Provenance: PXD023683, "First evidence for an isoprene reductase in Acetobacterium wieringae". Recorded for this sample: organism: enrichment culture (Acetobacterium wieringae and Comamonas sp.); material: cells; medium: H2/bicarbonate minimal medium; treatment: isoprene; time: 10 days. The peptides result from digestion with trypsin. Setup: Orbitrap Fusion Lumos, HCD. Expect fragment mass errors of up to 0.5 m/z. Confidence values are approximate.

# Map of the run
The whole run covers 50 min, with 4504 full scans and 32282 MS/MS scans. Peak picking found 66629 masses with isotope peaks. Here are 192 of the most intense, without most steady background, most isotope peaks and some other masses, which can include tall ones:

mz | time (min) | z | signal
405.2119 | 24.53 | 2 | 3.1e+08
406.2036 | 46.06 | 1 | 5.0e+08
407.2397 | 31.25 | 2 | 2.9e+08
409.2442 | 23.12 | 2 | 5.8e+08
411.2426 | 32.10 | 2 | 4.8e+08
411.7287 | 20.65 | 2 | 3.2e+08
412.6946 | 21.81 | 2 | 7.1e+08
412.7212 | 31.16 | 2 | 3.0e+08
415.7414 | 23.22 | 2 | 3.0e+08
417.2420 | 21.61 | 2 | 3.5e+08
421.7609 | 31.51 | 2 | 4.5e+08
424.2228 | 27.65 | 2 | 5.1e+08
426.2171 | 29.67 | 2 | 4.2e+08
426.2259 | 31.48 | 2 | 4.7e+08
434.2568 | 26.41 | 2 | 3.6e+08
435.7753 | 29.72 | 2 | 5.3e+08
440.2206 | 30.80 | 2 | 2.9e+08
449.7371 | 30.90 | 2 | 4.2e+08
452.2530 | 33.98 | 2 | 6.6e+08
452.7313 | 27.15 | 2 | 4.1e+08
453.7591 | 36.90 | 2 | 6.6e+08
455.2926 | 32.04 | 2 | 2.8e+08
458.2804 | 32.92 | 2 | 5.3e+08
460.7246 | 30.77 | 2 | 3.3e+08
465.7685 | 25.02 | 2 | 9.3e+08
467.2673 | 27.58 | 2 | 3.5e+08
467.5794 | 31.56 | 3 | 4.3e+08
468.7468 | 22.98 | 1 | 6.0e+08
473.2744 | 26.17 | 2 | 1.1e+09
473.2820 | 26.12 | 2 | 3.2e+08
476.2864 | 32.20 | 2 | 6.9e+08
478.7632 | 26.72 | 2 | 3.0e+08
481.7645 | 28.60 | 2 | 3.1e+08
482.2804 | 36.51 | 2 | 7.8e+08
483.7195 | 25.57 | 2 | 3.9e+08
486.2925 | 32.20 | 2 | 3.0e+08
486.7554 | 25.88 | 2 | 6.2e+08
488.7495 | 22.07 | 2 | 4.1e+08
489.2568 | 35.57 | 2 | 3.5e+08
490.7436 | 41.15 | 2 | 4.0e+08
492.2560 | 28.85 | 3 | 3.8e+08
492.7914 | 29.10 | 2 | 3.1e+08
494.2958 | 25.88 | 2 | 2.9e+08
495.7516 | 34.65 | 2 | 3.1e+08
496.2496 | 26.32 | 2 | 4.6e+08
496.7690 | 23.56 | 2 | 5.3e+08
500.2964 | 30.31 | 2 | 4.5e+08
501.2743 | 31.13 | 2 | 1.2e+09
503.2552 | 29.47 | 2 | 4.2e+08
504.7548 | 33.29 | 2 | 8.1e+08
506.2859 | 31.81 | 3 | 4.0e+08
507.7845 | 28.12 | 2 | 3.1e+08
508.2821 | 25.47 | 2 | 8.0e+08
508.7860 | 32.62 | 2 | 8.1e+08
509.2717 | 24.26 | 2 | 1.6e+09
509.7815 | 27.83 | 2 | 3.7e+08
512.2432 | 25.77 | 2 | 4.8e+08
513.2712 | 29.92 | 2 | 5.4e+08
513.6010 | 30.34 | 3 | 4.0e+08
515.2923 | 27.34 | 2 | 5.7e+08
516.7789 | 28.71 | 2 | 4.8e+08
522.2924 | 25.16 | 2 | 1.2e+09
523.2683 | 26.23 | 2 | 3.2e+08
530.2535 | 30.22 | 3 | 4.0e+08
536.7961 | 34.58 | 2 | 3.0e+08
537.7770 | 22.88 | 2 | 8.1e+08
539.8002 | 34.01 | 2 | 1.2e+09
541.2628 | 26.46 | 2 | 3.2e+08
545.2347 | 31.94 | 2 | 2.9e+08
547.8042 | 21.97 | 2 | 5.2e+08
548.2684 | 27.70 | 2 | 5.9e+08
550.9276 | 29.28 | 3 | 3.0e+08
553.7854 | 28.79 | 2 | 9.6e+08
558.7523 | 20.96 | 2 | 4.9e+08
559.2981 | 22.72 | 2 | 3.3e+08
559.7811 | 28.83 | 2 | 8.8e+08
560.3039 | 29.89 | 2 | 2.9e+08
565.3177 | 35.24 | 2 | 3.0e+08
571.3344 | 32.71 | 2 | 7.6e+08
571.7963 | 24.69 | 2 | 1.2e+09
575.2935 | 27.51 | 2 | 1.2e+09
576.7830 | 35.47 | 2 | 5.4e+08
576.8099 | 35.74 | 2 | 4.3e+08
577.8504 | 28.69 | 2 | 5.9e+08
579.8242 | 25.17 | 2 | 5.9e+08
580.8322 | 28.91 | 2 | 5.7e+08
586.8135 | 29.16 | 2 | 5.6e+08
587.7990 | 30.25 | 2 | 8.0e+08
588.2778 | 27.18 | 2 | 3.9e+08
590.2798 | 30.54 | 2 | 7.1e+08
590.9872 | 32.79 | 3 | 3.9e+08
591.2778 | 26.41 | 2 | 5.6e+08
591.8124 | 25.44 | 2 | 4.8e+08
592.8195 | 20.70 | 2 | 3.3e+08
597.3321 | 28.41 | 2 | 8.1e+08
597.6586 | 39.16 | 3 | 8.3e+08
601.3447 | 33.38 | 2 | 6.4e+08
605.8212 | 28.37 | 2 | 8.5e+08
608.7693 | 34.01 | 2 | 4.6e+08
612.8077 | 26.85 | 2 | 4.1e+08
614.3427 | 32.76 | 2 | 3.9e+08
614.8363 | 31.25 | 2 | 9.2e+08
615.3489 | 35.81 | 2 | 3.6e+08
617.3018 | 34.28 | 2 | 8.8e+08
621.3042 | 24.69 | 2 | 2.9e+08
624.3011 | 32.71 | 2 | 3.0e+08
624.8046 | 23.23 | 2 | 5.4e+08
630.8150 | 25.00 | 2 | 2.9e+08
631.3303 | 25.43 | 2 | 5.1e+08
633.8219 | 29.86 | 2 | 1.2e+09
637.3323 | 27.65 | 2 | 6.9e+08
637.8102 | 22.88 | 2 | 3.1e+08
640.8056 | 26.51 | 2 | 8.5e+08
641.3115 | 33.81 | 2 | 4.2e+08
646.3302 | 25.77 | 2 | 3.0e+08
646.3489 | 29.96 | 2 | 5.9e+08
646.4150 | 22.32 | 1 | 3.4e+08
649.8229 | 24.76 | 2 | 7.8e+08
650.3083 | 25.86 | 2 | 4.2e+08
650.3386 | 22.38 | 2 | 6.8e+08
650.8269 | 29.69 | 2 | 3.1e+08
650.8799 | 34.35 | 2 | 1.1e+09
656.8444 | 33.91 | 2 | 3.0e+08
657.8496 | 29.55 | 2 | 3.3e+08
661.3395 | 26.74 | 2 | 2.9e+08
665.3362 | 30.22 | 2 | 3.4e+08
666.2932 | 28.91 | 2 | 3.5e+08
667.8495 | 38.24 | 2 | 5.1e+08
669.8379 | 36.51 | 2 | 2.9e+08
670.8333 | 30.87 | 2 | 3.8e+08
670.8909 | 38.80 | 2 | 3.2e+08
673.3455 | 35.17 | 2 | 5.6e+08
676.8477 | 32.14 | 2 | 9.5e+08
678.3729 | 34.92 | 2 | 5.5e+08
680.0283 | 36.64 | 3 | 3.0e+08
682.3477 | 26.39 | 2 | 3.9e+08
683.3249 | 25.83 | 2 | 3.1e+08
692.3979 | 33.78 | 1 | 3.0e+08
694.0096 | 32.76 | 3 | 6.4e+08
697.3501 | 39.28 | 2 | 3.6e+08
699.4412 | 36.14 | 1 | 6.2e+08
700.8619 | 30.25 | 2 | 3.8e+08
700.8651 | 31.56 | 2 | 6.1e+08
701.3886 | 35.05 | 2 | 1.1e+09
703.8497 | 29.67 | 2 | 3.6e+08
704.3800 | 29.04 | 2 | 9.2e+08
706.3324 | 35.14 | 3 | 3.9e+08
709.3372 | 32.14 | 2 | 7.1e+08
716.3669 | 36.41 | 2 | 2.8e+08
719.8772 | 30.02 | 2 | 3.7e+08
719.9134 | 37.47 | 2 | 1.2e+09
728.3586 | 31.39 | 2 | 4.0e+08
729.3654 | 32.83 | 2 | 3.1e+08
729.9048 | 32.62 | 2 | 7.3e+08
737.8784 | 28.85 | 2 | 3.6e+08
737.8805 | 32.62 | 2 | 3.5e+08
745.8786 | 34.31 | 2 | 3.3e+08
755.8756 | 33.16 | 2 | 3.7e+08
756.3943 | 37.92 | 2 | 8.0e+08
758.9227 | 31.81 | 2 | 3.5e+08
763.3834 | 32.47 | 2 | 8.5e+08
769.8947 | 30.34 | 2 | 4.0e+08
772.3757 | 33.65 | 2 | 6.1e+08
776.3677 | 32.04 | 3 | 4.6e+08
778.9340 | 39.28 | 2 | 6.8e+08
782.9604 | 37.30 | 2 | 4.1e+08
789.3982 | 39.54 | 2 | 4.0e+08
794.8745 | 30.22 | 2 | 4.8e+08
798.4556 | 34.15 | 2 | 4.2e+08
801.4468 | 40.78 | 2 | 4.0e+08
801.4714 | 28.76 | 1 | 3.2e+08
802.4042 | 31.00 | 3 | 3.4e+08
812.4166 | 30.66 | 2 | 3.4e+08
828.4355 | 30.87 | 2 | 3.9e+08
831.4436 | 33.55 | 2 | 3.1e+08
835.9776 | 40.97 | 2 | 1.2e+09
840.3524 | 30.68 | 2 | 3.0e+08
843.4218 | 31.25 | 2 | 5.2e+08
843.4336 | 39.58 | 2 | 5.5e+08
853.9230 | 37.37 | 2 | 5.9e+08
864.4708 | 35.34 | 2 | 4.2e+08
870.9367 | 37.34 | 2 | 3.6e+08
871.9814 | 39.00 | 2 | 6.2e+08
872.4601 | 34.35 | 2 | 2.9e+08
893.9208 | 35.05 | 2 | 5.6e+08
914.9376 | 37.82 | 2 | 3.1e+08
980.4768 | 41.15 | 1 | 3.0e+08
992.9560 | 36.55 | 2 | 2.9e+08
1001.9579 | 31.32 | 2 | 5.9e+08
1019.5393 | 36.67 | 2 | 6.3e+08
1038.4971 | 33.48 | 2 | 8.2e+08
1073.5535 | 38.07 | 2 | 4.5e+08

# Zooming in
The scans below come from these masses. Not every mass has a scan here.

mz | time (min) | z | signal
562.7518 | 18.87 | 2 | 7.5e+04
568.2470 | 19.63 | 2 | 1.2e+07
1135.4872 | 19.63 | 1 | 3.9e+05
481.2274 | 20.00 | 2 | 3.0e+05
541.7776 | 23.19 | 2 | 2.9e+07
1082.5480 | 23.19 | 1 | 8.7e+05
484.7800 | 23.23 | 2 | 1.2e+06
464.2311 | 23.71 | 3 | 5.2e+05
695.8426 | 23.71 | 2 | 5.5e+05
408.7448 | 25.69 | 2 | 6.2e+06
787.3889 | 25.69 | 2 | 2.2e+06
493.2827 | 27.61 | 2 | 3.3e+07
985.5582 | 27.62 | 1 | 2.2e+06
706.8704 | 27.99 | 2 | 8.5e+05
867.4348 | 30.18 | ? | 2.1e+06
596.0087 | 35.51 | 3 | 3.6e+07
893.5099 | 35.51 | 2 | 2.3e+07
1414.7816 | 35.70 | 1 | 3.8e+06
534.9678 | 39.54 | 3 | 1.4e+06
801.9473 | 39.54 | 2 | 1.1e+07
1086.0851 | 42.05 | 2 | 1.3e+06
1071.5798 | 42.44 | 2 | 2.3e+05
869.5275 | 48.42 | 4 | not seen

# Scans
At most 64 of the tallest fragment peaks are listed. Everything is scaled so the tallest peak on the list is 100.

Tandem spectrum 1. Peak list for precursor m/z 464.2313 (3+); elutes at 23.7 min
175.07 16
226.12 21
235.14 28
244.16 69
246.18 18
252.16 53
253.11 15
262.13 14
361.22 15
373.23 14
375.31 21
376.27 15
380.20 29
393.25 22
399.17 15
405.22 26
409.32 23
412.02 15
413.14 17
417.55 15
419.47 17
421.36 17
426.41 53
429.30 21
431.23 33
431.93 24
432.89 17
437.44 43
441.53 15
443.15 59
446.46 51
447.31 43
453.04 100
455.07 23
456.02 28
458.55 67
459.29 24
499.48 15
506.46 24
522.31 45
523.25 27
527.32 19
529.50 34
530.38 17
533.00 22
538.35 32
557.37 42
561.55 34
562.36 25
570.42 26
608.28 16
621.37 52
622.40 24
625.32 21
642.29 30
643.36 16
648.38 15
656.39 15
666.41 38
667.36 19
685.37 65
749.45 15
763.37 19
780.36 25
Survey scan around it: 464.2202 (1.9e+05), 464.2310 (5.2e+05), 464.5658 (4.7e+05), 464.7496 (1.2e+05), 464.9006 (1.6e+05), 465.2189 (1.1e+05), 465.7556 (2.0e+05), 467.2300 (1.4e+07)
Explained peaks: 235.14 = b2-NH3; 246.18 = y2; 252.16 = b2; 375.31 = y6^2+ or y3-H2O; 380.20 = b3; 393.25 = y3; 426.41 = y10^3+ or b7-H2O^2+; 458.55 = prec-H2O^3+; 506.46 = y8^2+; 522.31 = y4; 527.32 = b4; 570.42 = y9^2+; 621.37 = y5; 622.40 = y5 iso1; 642.29 = b5; 643.36 = b5 iso1; 749.45 = y6
Candidate: NHQFDKVEM[Oxidation]VK
ID confidence: near certain, 99%

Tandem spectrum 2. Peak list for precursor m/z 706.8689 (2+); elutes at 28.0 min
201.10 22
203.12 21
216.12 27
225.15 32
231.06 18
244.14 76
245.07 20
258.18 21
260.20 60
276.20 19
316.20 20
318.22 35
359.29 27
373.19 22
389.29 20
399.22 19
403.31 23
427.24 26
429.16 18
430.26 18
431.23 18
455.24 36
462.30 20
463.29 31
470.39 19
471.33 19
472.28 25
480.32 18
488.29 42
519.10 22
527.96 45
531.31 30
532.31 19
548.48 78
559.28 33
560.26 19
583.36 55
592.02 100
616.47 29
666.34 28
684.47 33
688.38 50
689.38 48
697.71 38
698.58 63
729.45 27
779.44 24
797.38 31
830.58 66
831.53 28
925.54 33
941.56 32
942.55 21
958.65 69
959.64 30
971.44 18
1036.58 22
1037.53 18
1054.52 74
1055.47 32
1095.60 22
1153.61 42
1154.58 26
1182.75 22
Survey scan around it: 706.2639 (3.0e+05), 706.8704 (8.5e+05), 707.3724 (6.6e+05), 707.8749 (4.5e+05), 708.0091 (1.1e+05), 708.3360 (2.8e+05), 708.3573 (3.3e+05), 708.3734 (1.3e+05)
Explained peaks: 203.12 = a2; 231.06 = b2; 260.20 = y2; 318.22 = b3; 359.29 = y3; 399.22 = b7^2+; 427.24 = a4; 455.24 = b4; 463.29 = b8^2+; 470.39 = y4-H2O; 471.33 = y4-NH3; 488.29 = y4; 527.96 = b9^2+; 548.48 = y9^2+; 583.36 = b5; 592.02 = y10^2+; 616.47 = y5; 666.34 = b6-H2O; 684.47 = b6; 697.71 = prec-H2O^2+; 729.45 = y6; 779.44 = b7-H2O; 797.38 = b7; 830.58 = y7; 831.53 = y7 iso1; 925.54 = b8; 958.65 = y8; 959.64 = y8 iso1; 1036.58 = b9-H2O; 1054.52 = b9; 1055.47 = b9 iso1; 1095.60 = y9; 1153.61 = b10; 1154.58 = b10 iso1; 1182.75 = y10
Candidate: TESHQTIQEVLK
ID confidence: very likely, 90%

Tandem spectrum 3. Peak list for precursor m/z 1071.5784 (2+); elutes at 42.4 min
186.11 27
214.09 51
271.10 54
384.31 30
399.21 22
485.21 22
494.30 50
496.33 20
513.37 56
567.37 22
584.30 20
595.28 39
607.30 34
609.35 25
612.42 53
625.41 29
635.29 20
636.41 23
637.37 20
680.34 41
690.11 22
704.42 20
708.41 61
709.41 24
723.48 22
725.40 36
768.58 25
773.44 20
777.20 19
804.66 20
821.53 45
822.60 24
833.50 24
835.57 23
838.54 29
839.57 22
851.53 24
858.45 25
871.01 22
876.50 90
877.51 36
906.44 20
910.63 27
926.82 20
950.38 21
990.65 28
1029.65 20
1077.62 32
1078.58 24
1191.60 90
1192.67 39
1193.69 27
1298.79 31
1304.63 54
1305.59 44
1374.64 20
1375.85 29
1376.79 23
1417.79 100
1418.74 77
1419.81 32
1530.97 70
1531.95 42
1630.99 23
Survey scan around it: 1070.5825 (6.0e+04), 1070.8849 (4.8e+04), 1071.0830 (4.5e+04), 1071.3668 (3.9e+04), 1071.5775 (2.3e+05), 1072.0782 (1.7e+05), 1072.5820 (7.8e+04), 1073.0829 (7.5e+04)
Explained peaks: 186.11 = a2; 214.09 = b2; 271.10 = b3; 384.31 = b4; 494.30 = y4; 496.33 = b5-NH3; 513.37 = b5; 584.30 = a6; 595.28 = b6-NH3; 607.30 = y5; 612.42 = b6; 708.41 = y6; 709.41 = y6 iso1; 725.40 = b7; 821.53 = b8-NH3; 822.60 = b8-NH3 iso1; 838.54 = b8; 858.45 = y8-H2O; 871.01 = y16-H2O^2+; 876.50 = y8; 877.51 = y8 iso1; 990.65 = y9; 1077.62 = y10; 1078.58 = y10 iso1; 1191.60 = y11; 1192.67 = y11 iso1; 1304.63 = y12; 1305.59 = y12 iso1; 1417.79 = y13; 1418.74 = y13 iso1; 1530.97 = y14; 1531.95 = y14 iso1; 1630.99 = b16-H2O
Candidate: NVGLEVILINSNPATIMTDK
ID confidence: near certain, 99%

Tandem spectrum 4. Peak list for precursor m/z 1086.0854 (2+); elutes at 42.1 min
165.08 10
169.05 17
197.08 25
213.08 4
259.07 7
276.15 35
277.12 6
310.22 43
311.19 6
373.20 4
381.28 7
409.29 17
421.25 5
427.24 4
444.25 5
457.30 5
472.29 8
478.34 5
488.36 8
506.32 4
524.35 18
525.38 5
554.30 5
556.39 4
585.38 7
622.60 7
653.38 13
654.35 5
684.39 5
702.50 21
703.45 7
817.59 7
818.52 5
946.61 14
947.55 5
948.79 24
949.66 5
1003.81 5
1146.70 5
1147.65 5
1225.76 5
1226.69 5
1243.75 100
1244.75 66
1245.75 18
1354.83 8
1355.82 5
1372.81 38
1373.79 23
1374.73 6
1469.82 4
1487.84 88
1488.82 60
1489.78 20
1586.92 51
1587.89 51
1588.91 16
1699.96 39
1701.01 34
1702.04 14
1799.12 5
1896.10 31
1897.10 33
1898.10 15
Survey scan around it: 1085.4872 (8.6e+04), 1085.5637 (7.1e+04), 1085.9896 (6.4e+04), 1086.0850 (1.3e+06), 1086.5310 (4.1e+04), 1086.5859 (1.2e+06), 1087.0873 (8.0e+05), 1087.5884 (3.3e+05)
Explained peaks: 259.07 = b2-NH3; 276.15 = b2; 373.20 = b3; 444.25 = a4; 472.29 = b4; 488.36 = y4; 585.38 = b5; 622.60 = y11^2+; 684.39 = b6; 702.50 = y6; 703.45 = y6 iso1; 817.59 = y7; 818.52 = y7 iso1; 946.61 = y8; 947.55 = y8 iso1; 948.79 = y17^2+; 1146.70 = y10; 1243.75 = y11; 1244.75 = y11 iso1; 1372.81 = y12; 1373.79 = y12 iso1; 1487.84 = y13; 1488.82 = y13 iso1; 1586.92 = y14; 1587.89 = y14 iso1; 1699.96 = y15; 1701.01 = y15 iso1; 1799.12 = y16; 1896.10 = y17; 1897.10 = y17 iso1
Candidate: FQPVLVDEPTVEDTISILR
ID confidence: near certain, 99%

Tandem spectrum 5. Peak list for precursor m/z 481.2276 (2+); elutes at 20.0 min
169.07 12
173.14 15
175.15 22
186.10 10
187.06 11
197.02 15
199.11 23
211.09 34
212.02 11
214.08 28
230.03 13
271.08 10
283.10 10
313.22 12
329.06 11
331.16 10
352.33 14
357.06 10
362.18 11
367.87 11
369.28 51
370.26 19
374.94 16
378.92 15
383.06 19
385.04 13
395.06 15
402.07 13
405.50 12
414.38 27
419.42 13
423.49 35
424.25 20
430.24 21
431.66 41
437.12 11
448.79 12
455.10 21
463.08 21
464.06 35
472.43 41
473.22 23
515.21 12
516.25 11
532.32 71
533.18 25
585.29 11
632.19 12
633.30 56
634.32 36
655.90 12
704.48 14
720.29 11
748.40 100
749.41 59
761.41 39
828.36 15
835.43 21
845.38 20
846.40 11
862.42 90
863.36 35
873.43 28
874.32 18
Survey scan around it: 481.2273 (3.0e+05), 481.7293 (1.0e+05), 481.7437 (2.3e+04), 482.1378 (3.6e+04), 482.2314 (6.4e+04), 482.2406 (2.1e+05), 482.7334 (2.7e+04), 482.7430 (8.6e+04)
Explained peaks: 175.15 = y1; 186.10 = a2; 214.08 = b2; 329.06 = b3; 369.28 = y3; 374.94 = y6^2+; 430.24 = b4; 431.66 = y7^2+; 472.43 = prec-H2O^2+; 532.32 = y4; 533.18 = y4 iso1; 633.30 = y5; 748.40 = y6; 749.41 = y6 iso1; 845.38 = y7-NH3; 846.40 = y7-NH3 iso1; 862.42 = y7; 863.36 = y7 iso1
Candidate: VNDTYGHR
ID confidence: near certain, 99%

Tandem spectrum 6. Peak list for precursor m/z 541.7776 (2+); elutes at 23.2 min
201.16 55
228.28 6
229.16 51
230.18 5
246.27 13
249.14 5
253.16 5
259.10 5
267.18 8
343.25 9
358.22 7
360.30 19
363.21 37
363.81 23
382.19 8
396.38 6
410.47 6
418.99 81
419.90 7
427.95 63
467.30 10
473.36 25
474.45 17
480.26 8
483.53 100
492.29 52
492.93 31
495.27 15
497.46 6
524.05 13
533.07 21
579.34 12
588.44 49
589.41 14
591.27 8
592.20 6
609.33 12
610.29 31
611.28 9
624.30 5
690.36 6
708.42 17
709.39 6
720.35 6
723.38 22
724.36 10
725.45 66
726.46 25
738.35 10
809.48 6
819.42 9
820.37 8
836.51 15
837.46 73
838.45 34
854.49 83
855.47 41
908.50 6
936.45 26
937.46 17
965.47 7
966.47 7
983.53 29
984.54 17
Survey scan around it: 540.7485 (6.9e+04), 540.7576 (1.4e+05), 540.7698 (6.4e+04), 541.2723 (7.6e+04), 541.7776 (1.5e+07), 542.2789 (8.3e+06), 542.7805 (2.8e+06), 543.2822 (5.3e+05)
Explained peaks: 201.16 = a2; 228.28 = y2-H2O; 229.16 = b2; 246.27 = y2; 343.25 = y3-NH3; 358.22 = b3; 360.30 = y3; 363.21 = y6^2+; 427.95 = y7^2+; 467.30 = a4; 473.36 = y4; 492.29 = y8^2+; 495.27 = b4; 533.07 = prec-H2O^2+; 588.44 = y5; 589.41 = y5 iso1; 610.29 = b5; 611.28 = b5 iso1; 708.42 = y6-NH3; 709.39 = y6-NH3 iso1; 723.38 = b6; 724.36 = b6 iso1; 725.45 = y6; 726.46 = y6 iso1; 809.48 = a7; 819.42 = b7-H2O; 836.51 = y7-H2O; 837.46 = b7; 838.45 = b7 iso1; 854.49 = y7; 855.47 = y7 iso1; 908.50 = a8; 936.45 = b8; 937.46 = b8 iso1; 965.47 = y8-H2O; 966.47 = y8-NH3; 983.53 = y8; 984.54 = y8 iso1
Candidate: VEEHDINVK
ID confidence: near certain, 99%

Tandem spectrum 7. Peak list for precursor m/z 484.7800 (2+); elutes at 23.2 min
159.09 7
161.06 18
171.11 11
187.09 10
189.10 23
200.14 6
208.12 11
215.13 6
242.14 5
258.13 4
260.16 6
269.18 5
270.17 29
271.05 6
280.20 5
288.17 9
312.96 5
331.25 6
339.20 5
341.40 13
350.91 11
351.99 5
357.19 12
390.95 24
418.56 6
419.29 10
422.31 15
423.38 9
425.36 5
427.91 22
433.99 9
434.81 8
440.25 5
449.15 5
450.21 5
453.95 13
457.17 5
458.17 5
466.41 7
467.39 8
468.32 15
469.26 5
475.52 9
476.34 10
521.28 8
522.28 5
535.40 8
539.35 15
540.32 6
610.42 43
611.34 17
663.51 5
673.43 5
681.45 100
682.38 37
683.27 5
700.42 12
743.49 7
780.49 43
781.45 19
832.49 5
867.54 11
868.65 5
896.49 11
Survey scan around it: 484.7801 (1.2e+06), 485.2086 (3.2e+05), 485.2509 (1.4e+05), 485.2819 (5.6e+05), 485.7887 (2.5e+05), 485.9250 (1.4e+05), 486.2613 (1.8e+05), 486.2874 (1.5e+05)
Explained peaks: 161.06 = a2; 171.11 = b2-H2O; 189.10 = b2; 242.14 = y2-H2O; 270.17 = b3-H2O; 288.17 = b3; 341.40 = y7^2+; 390.95 = y8^2+; 468.32 = y4; 469.26 = y4 iso1; 539.35 = y5; 540.32 = y5 iso1; 610.42 = y6; 611.34 = y6 iso1; 681.45 = y7; 682.38 = y7 iso1; 780.49 = y8; 781.45 = y8 iso1; 867.54 = y9; 868.65 = y9 iso1
Candidate: TSVAAAHALK
ID confidence: near certain, 99%

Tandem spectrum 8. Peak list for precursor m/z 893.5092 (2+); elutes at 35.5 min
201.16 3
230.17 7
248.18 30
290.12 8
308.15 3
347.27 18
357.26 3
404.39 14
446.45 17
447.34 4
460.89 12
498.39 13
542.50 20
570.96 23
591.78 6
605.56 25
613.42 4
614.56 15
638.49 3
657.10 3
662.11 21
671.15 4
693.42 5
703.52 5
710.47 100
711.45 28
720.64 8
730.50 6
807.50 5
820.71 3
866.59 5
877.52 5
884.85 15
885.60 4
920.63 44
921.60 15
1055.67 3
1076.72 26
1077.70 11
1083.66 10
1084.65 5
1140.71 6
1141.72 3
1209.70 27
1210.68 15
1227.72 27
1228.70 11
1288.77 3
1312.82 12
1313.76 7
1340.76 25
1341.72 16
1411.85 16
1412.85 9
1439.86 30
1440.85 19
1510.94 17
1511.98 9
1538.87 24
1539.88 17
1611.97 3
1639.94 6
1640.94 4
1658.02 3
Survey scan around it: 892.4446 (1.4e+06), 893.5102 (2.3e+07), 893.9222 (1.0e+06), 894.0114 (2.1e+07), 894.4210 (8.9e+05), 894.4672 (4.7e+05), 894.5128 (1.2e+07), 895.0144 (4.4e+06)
Explained peaks: 230.17 = y2-H2O; 248.18 = y2; 347.27 = y3; 357.26 = a3; 446.45 = y4; 447.34 = y4 iso1; 460.89 = b8^2+; 498.39 = b4; 542.50 = b9^2+ or y5-NH3; 570.96 = b10^2+; 614.56 = b11^2+; 693.42 = b6-NH3; 703.52 = y7; 710.47 = b6; 711.45 = b6 iso1; 720.64 = b13^2+; 807.50 = b7; 820.71 = b15^2+; 866.59 = y8; 884.85 = prec-H2O^2+; 920.63 = b8; 921.60 = b8 iso1; 1055.67 = a9; 1076.72 = y10; 1077.70 = y10 iso1; 1083.66 = b9; 1084.65 = b9 iso1; 1140.71 = b10; 1141.72 = b10 iso1; 1209.70 = b11-H2O; 1227.72 = b11; 1228.70 = b11 iso1; 1288.77 = y12; 1312.82 = a12; 1340.76 = b12; 1341.72 = b12 iso1; 1411.85 = a13; 1439.86 = b13; 1440.85 = b13 iso1; 1510.94 = a14; 1538.87 = b14; 1539.88 = b14 iso1; 1639.94 = b15; 1640.94 = b15 iso1
Candidate: REVLPDPIYGSIVVTK
ID confidence: near certain, 99%

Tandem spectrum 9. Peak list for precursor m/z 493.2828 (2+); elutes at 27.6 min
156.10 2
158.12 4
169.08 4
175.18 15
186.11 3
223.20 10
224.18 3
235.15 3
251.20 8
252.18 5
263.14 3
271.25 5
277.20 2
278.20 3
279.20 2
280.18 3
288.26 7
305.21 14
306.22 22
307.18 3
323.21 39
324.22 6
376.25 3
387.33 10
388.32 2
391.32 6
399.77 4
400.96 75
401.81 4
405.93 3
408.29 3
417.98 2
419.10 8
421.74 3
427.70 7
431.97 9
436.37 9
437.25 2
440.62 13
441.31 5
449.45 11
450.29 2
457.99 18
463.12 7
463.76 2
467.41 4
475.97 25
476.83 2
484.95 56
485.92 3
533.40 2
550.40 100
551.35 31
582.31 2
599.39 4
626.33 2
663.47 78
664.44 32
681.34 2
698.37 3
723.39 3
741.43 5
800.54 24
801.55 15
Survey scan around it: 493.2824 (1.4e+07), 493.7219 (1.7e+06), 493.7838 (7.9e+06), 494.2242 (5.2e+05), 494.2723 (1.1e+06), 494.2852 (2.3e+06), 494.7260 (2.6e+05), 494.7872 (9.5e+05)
Explained peaks: 169.08 = b2-NH3; 175.18 = y1; 186.11 = b2; 271.25 = y2-NH3; 288.26 = y2; 305.21 = b3-H2O; 306.22 = b3-NH3; 323.21 = b3; 387.33 = y3; 388.32 = y3 iso1; 400.96 = y6^2+; 408.29 = a4; 436.37 = b4; 437.25 = b4 iso1; 457.99 = y7^2+; 533.40 = y4-NH3; 550.40 = y4; 551.35 = y4 iso1; 582.31 = b5-NH3; 599.39 = b5; 663.47 = y5; 664.44 = y5 iso1; 681.34 = b6-NH3; 698.37 = b6; 800.54 = y6; 801.55 = y6 iso1
Candidate: ANHIYVLR
ID confidence: near certain, 99%

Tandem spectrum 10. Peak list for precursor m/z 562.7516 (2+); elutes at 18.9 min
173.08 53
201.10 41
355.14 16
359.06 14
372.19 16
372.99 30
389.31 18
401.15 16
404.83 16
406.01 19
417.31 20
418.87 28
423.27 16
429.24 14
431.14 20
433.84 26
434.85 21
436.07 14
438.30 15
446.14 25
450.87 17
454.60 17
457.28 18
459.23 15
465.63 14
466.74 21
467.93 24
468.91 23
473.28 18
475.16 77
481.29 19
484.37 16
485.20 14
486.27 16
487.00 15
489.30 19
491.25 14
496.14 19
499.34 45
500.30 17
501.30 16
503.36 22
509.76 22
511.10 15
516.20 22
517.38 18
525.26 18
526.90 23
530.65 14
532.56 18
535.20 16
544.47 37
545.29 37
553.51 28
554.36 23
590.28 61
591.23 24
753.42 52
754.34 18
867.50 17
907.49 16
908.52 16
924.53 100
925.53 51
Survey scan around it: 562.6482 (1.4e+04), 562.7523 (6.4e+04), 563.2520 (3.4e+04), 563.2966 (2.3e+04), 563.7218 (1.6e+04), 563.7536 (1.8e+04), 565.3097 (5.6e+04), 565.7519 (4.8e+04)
Explained peaks: 173.08 = a2; 201.10 = b2; 355.14 = b4-NH3; 372.19 = b4; 389.31 = y3; 486.27 = y4-NH3; 503.36 = y4; 535.20 = b5; 590.28 = y5; 591.23 = y5 iso1; 753.42 = y6; 754.34 = y6 iso1; 867.50 = y7; 907.49 = y8-NH3; 924.53 = y8; 925.53 = y8 iso1
Candidate: AEGNYSNNQK
ID confidence: near certain, 99%

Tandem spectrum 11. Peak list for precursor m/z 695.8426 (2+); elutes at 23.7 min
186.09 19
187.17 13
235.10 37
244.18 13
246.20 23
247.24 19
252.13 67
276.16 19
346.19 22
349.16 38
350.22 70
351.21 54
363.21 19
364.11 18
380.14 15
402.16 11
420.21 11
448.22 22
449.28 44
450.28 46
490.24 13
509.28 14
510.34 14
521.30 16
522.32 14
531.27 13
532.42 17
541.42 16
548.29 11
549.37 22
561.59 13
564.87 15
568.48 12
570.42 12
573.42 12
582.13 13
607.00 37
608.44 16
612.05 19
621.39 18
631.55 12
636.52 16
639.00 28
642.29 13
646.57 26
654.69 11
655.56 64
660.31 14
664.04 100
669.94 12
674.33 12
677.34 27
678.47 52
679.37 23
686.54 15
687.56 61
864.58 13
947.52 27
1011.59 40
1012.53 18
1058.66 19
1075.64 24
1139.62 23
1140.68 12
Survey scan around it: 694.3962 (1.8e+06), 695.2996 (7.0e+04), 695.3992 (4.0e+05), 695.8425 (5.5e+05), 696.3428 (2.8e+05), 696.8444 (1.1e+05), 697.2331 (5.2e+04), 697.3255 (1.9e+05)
The same neutral mass as scan 1, at another charge and at about the same time. Recurring here: that scan's b2, b3, b5, y2, y5 and y9^2+.
Explained peaks: 235.10 = b2-NH3; 246.20 = y2; 252.13 = b2; 363.21 = b3-NH3; 380.14 = b3; 509.28 = b4-H2O; 570.42 = y9^2+; 621.39 = y5; 639.00 = y10^2+; 642.29 = b5; 864.58 = y7; 1011.59 = y8; 1012.53 = y8 iso1; 1139.62 = y9; 1140.68 = y9 iso1
Candidate: NHQFDKVEM[Oxidation]VK
ID confidence: near certain, 99%

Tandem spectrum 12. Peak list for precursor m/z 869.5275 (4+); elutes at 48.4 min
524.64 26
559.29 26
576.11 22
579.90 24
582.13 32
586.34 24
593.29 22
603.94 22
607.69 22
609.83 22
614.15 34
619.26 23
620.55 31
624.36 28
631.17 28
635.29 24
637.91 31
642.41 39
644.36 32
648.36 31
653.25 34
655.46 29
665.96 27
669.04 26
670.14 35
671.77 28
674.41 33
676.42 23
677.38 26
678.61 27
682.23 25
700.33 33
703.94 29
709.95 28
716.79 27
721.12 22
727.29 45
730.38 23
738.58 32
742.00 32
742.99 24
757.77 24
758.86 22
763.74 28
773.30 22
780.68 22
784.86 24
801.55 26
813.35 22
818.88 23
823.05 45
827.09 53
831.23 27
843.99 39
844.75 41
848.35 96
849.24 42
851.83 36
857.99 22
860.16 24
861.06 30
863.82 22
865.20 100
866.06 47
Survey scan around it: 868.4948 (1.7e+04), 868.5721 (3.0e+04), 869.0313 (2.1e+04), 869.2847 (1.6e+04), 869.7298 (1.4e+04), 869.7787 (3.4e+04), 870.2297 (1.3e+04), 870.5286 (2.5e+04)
Explained peaks: -
Candidate: no confident match

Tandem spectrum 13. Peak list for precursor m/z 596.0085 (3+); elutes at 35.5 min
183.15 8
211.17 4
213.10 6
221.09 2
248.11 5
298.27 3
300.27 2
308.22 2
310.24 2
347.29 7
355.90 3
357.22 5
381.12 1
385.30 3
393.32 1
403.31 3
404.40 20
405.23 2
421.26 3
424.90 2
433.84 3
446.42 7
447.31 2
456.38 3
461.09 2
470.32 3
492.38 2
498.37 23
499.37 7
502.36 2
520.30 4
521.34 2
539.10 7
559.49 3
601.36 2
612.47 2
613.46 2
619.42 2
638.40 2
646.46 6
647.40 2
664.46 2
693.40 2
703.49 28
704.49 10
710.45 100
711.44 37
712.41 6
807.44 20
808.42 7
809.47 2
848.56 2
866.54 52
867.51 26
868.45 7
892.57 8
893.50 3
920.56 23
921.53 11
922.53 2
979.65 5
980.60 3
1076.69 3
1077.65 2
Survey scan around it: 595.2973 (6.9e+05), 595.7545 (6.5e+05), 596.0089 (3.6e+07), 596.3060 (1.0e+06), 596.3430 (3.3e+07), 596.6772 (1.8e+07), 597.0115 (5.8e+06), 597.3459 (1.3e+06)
Same neutral mass as scan 8, in a different charge state and at about the same time. Shared peaks include scan 8's b7, b8, y2, y3, y4, y7, y8 and y10.
Explained peaks: 248.11 = y2; 298.27 = b5^2+; 347.29 = y3; 357.22 = a3; 385.30 = b3; 404.40 = b7^2+; 433.84 = y8^2+; 446.42 = y4; 447.31 = y4 iso1; 470.32 = a4; 498.37 = b4; 499.37 = b4 iso1; 539.10 = y10^2+; 559.49 = y5; 646.46 = y6; 647.40 = y6 iso1; 693.40 = b6-NH3; 703.49 = y7; 704.49 = y7 iso1; 710.45 = b6; 711.44 = b6 iso1; 807.44 = b7; 808.42 = b7 iso1; 848.56 = y8-H2O; 866.54 = y8; 867.51 = y8 iso1; 892.57 = a8; 920.56 = b8; 921.53 = b8 iso1; 979.65 = y9; 980.60 = y9 iso1; 1076.69 = y10; 1077.65 = y10 iso1
Candidate: REVLPDPIYGSIVVTK
ID confidence: near certain, 99%

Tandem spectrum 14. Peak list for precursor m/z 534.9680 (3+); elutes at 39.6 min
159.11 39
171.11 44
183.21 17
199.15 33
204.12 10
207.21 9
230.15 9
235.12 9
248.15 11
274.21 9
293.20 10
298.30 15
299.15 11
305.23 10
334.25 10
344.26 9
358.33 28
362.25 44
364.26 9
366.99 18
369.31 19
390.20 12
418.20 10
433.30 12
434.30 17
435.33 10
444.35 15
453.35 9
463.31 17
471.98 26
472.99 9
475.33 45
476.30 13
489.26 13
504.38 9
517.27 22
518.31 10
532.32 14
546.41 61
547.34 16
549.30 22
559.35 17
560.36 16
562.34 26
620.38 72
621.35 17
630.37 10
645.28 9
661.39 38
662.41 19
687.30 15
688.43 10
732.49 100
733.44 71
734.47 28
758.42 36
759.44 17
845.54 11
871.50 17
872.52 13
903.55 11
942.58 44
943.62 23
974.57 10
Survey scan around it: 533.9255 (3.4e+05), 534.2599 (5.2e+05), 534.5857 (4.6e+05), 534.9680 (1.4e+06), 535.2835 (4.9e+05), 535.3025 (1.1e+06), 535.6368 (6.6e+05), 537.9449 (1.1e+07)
Explained peaks: 159.11 = imm(W); 171.11 = a2; 199.15 = b2; 204.12 = y2; 298.30 = b3; 305.23 = y3; 344.26 = y4-H2O; 362.25 = y4; 366.99 = y7^2+; 369.31 = b4; 471.98 = y9^2+; 475.33 = y5; 476.30 = y5 iso1; 504.38 = a5; 532.32 = b5; 546.41 = y6; 547.34 = y6 iso1; 661.39 = b6; 662.41 = b6 iso1; 732.49 = y7; 758.42 = b7; 759.44 = b7 iso1; 845.54 = y8; 871.50 = b8; 942.58 = y9; 943.62 = y9 iso1
Candidate: VVVAYEPIWAIGTGK
ID confidence: near certain, 99%

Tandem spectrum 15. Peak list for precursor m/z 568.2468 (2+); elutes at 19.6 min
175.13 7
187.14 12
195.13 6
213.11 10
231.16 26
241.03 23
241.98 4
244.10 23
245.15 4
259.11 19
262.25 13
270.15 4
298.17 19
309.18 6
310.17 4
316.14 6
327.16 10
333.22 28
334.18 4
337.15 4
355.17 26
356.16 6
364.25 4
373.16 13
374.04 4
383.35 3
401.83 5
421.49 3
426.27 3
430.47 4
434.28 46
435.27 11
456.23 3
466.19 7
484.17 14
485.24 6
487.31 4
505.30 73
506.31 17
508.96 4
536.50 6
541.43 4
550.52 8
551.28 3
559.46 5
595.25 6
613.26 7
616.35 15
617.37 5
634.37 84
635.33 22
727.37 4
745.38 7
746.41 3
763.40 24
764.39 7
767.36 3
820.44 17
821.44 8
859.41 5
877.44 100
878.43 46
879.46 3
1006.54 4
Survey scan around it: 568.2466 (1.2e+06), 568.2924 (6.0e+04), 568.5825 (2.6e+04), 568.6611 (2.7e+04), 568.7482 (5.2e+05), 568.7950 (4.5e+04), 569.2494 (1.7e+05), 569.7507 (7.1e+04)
Explained peaks: 175.13 = y1; 231.16 = a2; 241.03 = b2-H2O; 244.10 = y2-H2O or y5-H2O^2+; 259.11 = b2; 262.25 = y2; 298.17 = b3-H2O; 316.14 = b3; 333.22 = y3; 355.17 = b4-H2O; 373.16 = b4; 374.04 = b4 iso1; 434.28 = y4; 435.27 = y4 iso1; 484.17 = b5-H2O; 485.24 = b5-H2O iso1; 487.31 = y5-H2O; 505.30 = y5; 506.31 = y5 iso1; 613.26 = b6-H2O; 616.35 = y6-H2O; 634.37 = y6; 635.33 = y6 iso1; 745.38 = y7-H2O; 763.40 = y7; 764.39 = y7 iso1; 820.44 = y8; 821.44 = y8 iso1; 859.41 = y9-H2O; 877.44 = y9; 878.43 = y9 iso1; 1006.54 = y10
Candidate: EEGGEEATASR
ID confidence: near certain, 99%

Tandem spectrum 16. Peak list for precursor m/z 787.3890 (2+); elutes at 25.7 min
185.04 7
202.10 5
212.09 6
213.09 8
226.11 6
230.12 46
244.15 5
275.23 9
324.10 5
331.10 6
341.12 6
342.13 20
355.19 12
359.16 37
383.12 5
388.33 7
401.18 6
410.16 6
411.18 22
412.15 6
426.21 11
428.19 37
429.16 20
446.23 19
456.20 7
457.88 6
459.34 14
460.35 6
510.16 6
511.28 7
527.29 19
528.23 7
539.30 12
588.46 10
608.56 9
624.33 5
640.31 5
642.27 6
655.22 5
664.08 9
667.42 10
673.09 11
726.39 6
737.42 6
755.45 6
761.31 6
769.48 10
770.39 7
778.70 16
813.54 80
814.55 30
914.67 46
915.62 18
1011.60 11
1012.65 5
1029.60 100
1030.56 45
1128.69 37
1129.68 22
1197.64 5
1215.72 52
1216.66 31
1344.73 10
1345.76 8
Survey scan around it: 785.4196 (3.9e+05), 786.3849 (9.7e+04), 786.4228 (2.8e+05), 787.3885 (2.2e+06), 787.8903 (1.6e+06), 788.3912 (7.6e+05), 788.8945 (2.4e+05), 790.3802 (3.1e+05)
Explained peaks: 202.10 = a2; 212.09 = b2-H2O; 213.09 = b2-NH3; 230.12 = b2; 275.23 = y2; 331.10 = a3; 341.12 = b3-H2O; 342.13 = b3-NH3; 359.16 = b3; 388.33 = y3; 428.19 = b4-H2O; 446.23 = b4; 457.88 = y8^2+; 459.34 = y4; 527.29 = b5-H2O; 588.46 = y5; 608.56 = y11^2+; 642.27 = b6-H2O; 664.08 = y12-H2O^2+; 673.09 = y12^2+; 761.31 = b7; 778.70 = prec-H2O^2+; 813.54 = y7; 814.55 = y7 iso1; 914.67 = y8; 915.62 = y8 iso1; 1011.60 = y9-H2O; 1029.60 = y9; 1030.56 = y9 iso1; 1128.69 = y10; 1129.68 = y10 iso1; 1197.64 = y11-H2O; 1215.72 = y11; 1216.66 = y11 iso1; 1344.73 = y12; 1345.76 = y12 iso1
Candidate: DNESVDTPQEALKK
ID confidence: near certain, 99%

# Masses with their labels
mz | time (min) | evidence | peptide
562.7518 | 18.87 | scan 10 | AEGNYSNNQK
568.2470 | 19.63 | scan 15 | EEGGEEATASR
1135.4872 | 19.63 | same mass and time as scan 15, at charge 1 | EEGGEEATASR
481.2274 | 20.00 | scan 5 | VNDTYGHR
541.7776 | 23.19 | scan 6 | VEEHDINVK
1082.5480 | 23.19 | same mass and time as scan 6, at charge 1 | VEEHDINVK
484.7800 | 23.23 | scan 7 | TSVAAAHALK
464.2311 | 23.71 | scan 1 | NHQFDKVEM[Oxidation]VK
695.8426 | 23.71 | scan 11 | NHQFDKVEM[Oxidation]VK
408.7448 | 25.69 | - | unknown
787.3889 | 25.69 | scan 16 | DNESVDTPQEALKK
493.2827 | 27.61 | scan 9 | ANHIYVLR
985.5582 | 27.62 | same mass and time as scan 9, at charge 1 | ANHIYVLR
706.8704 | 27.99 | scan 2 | TESHQTIQEVLK
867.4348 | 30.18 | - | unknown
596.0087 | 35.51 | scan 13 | REVLPDPIYGSIVVTK
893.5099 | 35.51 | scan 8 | REVLPDPIYGSIVVTK
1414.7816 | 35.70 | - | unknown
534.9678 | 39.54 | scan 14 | VVVAYEPIWAIGTGK
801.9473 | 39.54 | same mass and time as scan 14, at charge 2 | VVVAYEPIWAIGTGK
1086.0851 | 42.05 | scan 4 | FQPVLVDEPTVEDTISILR
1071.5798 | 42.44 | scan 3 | NVGLEVILINSNPATIMTDK
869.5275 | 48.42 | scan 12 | unknown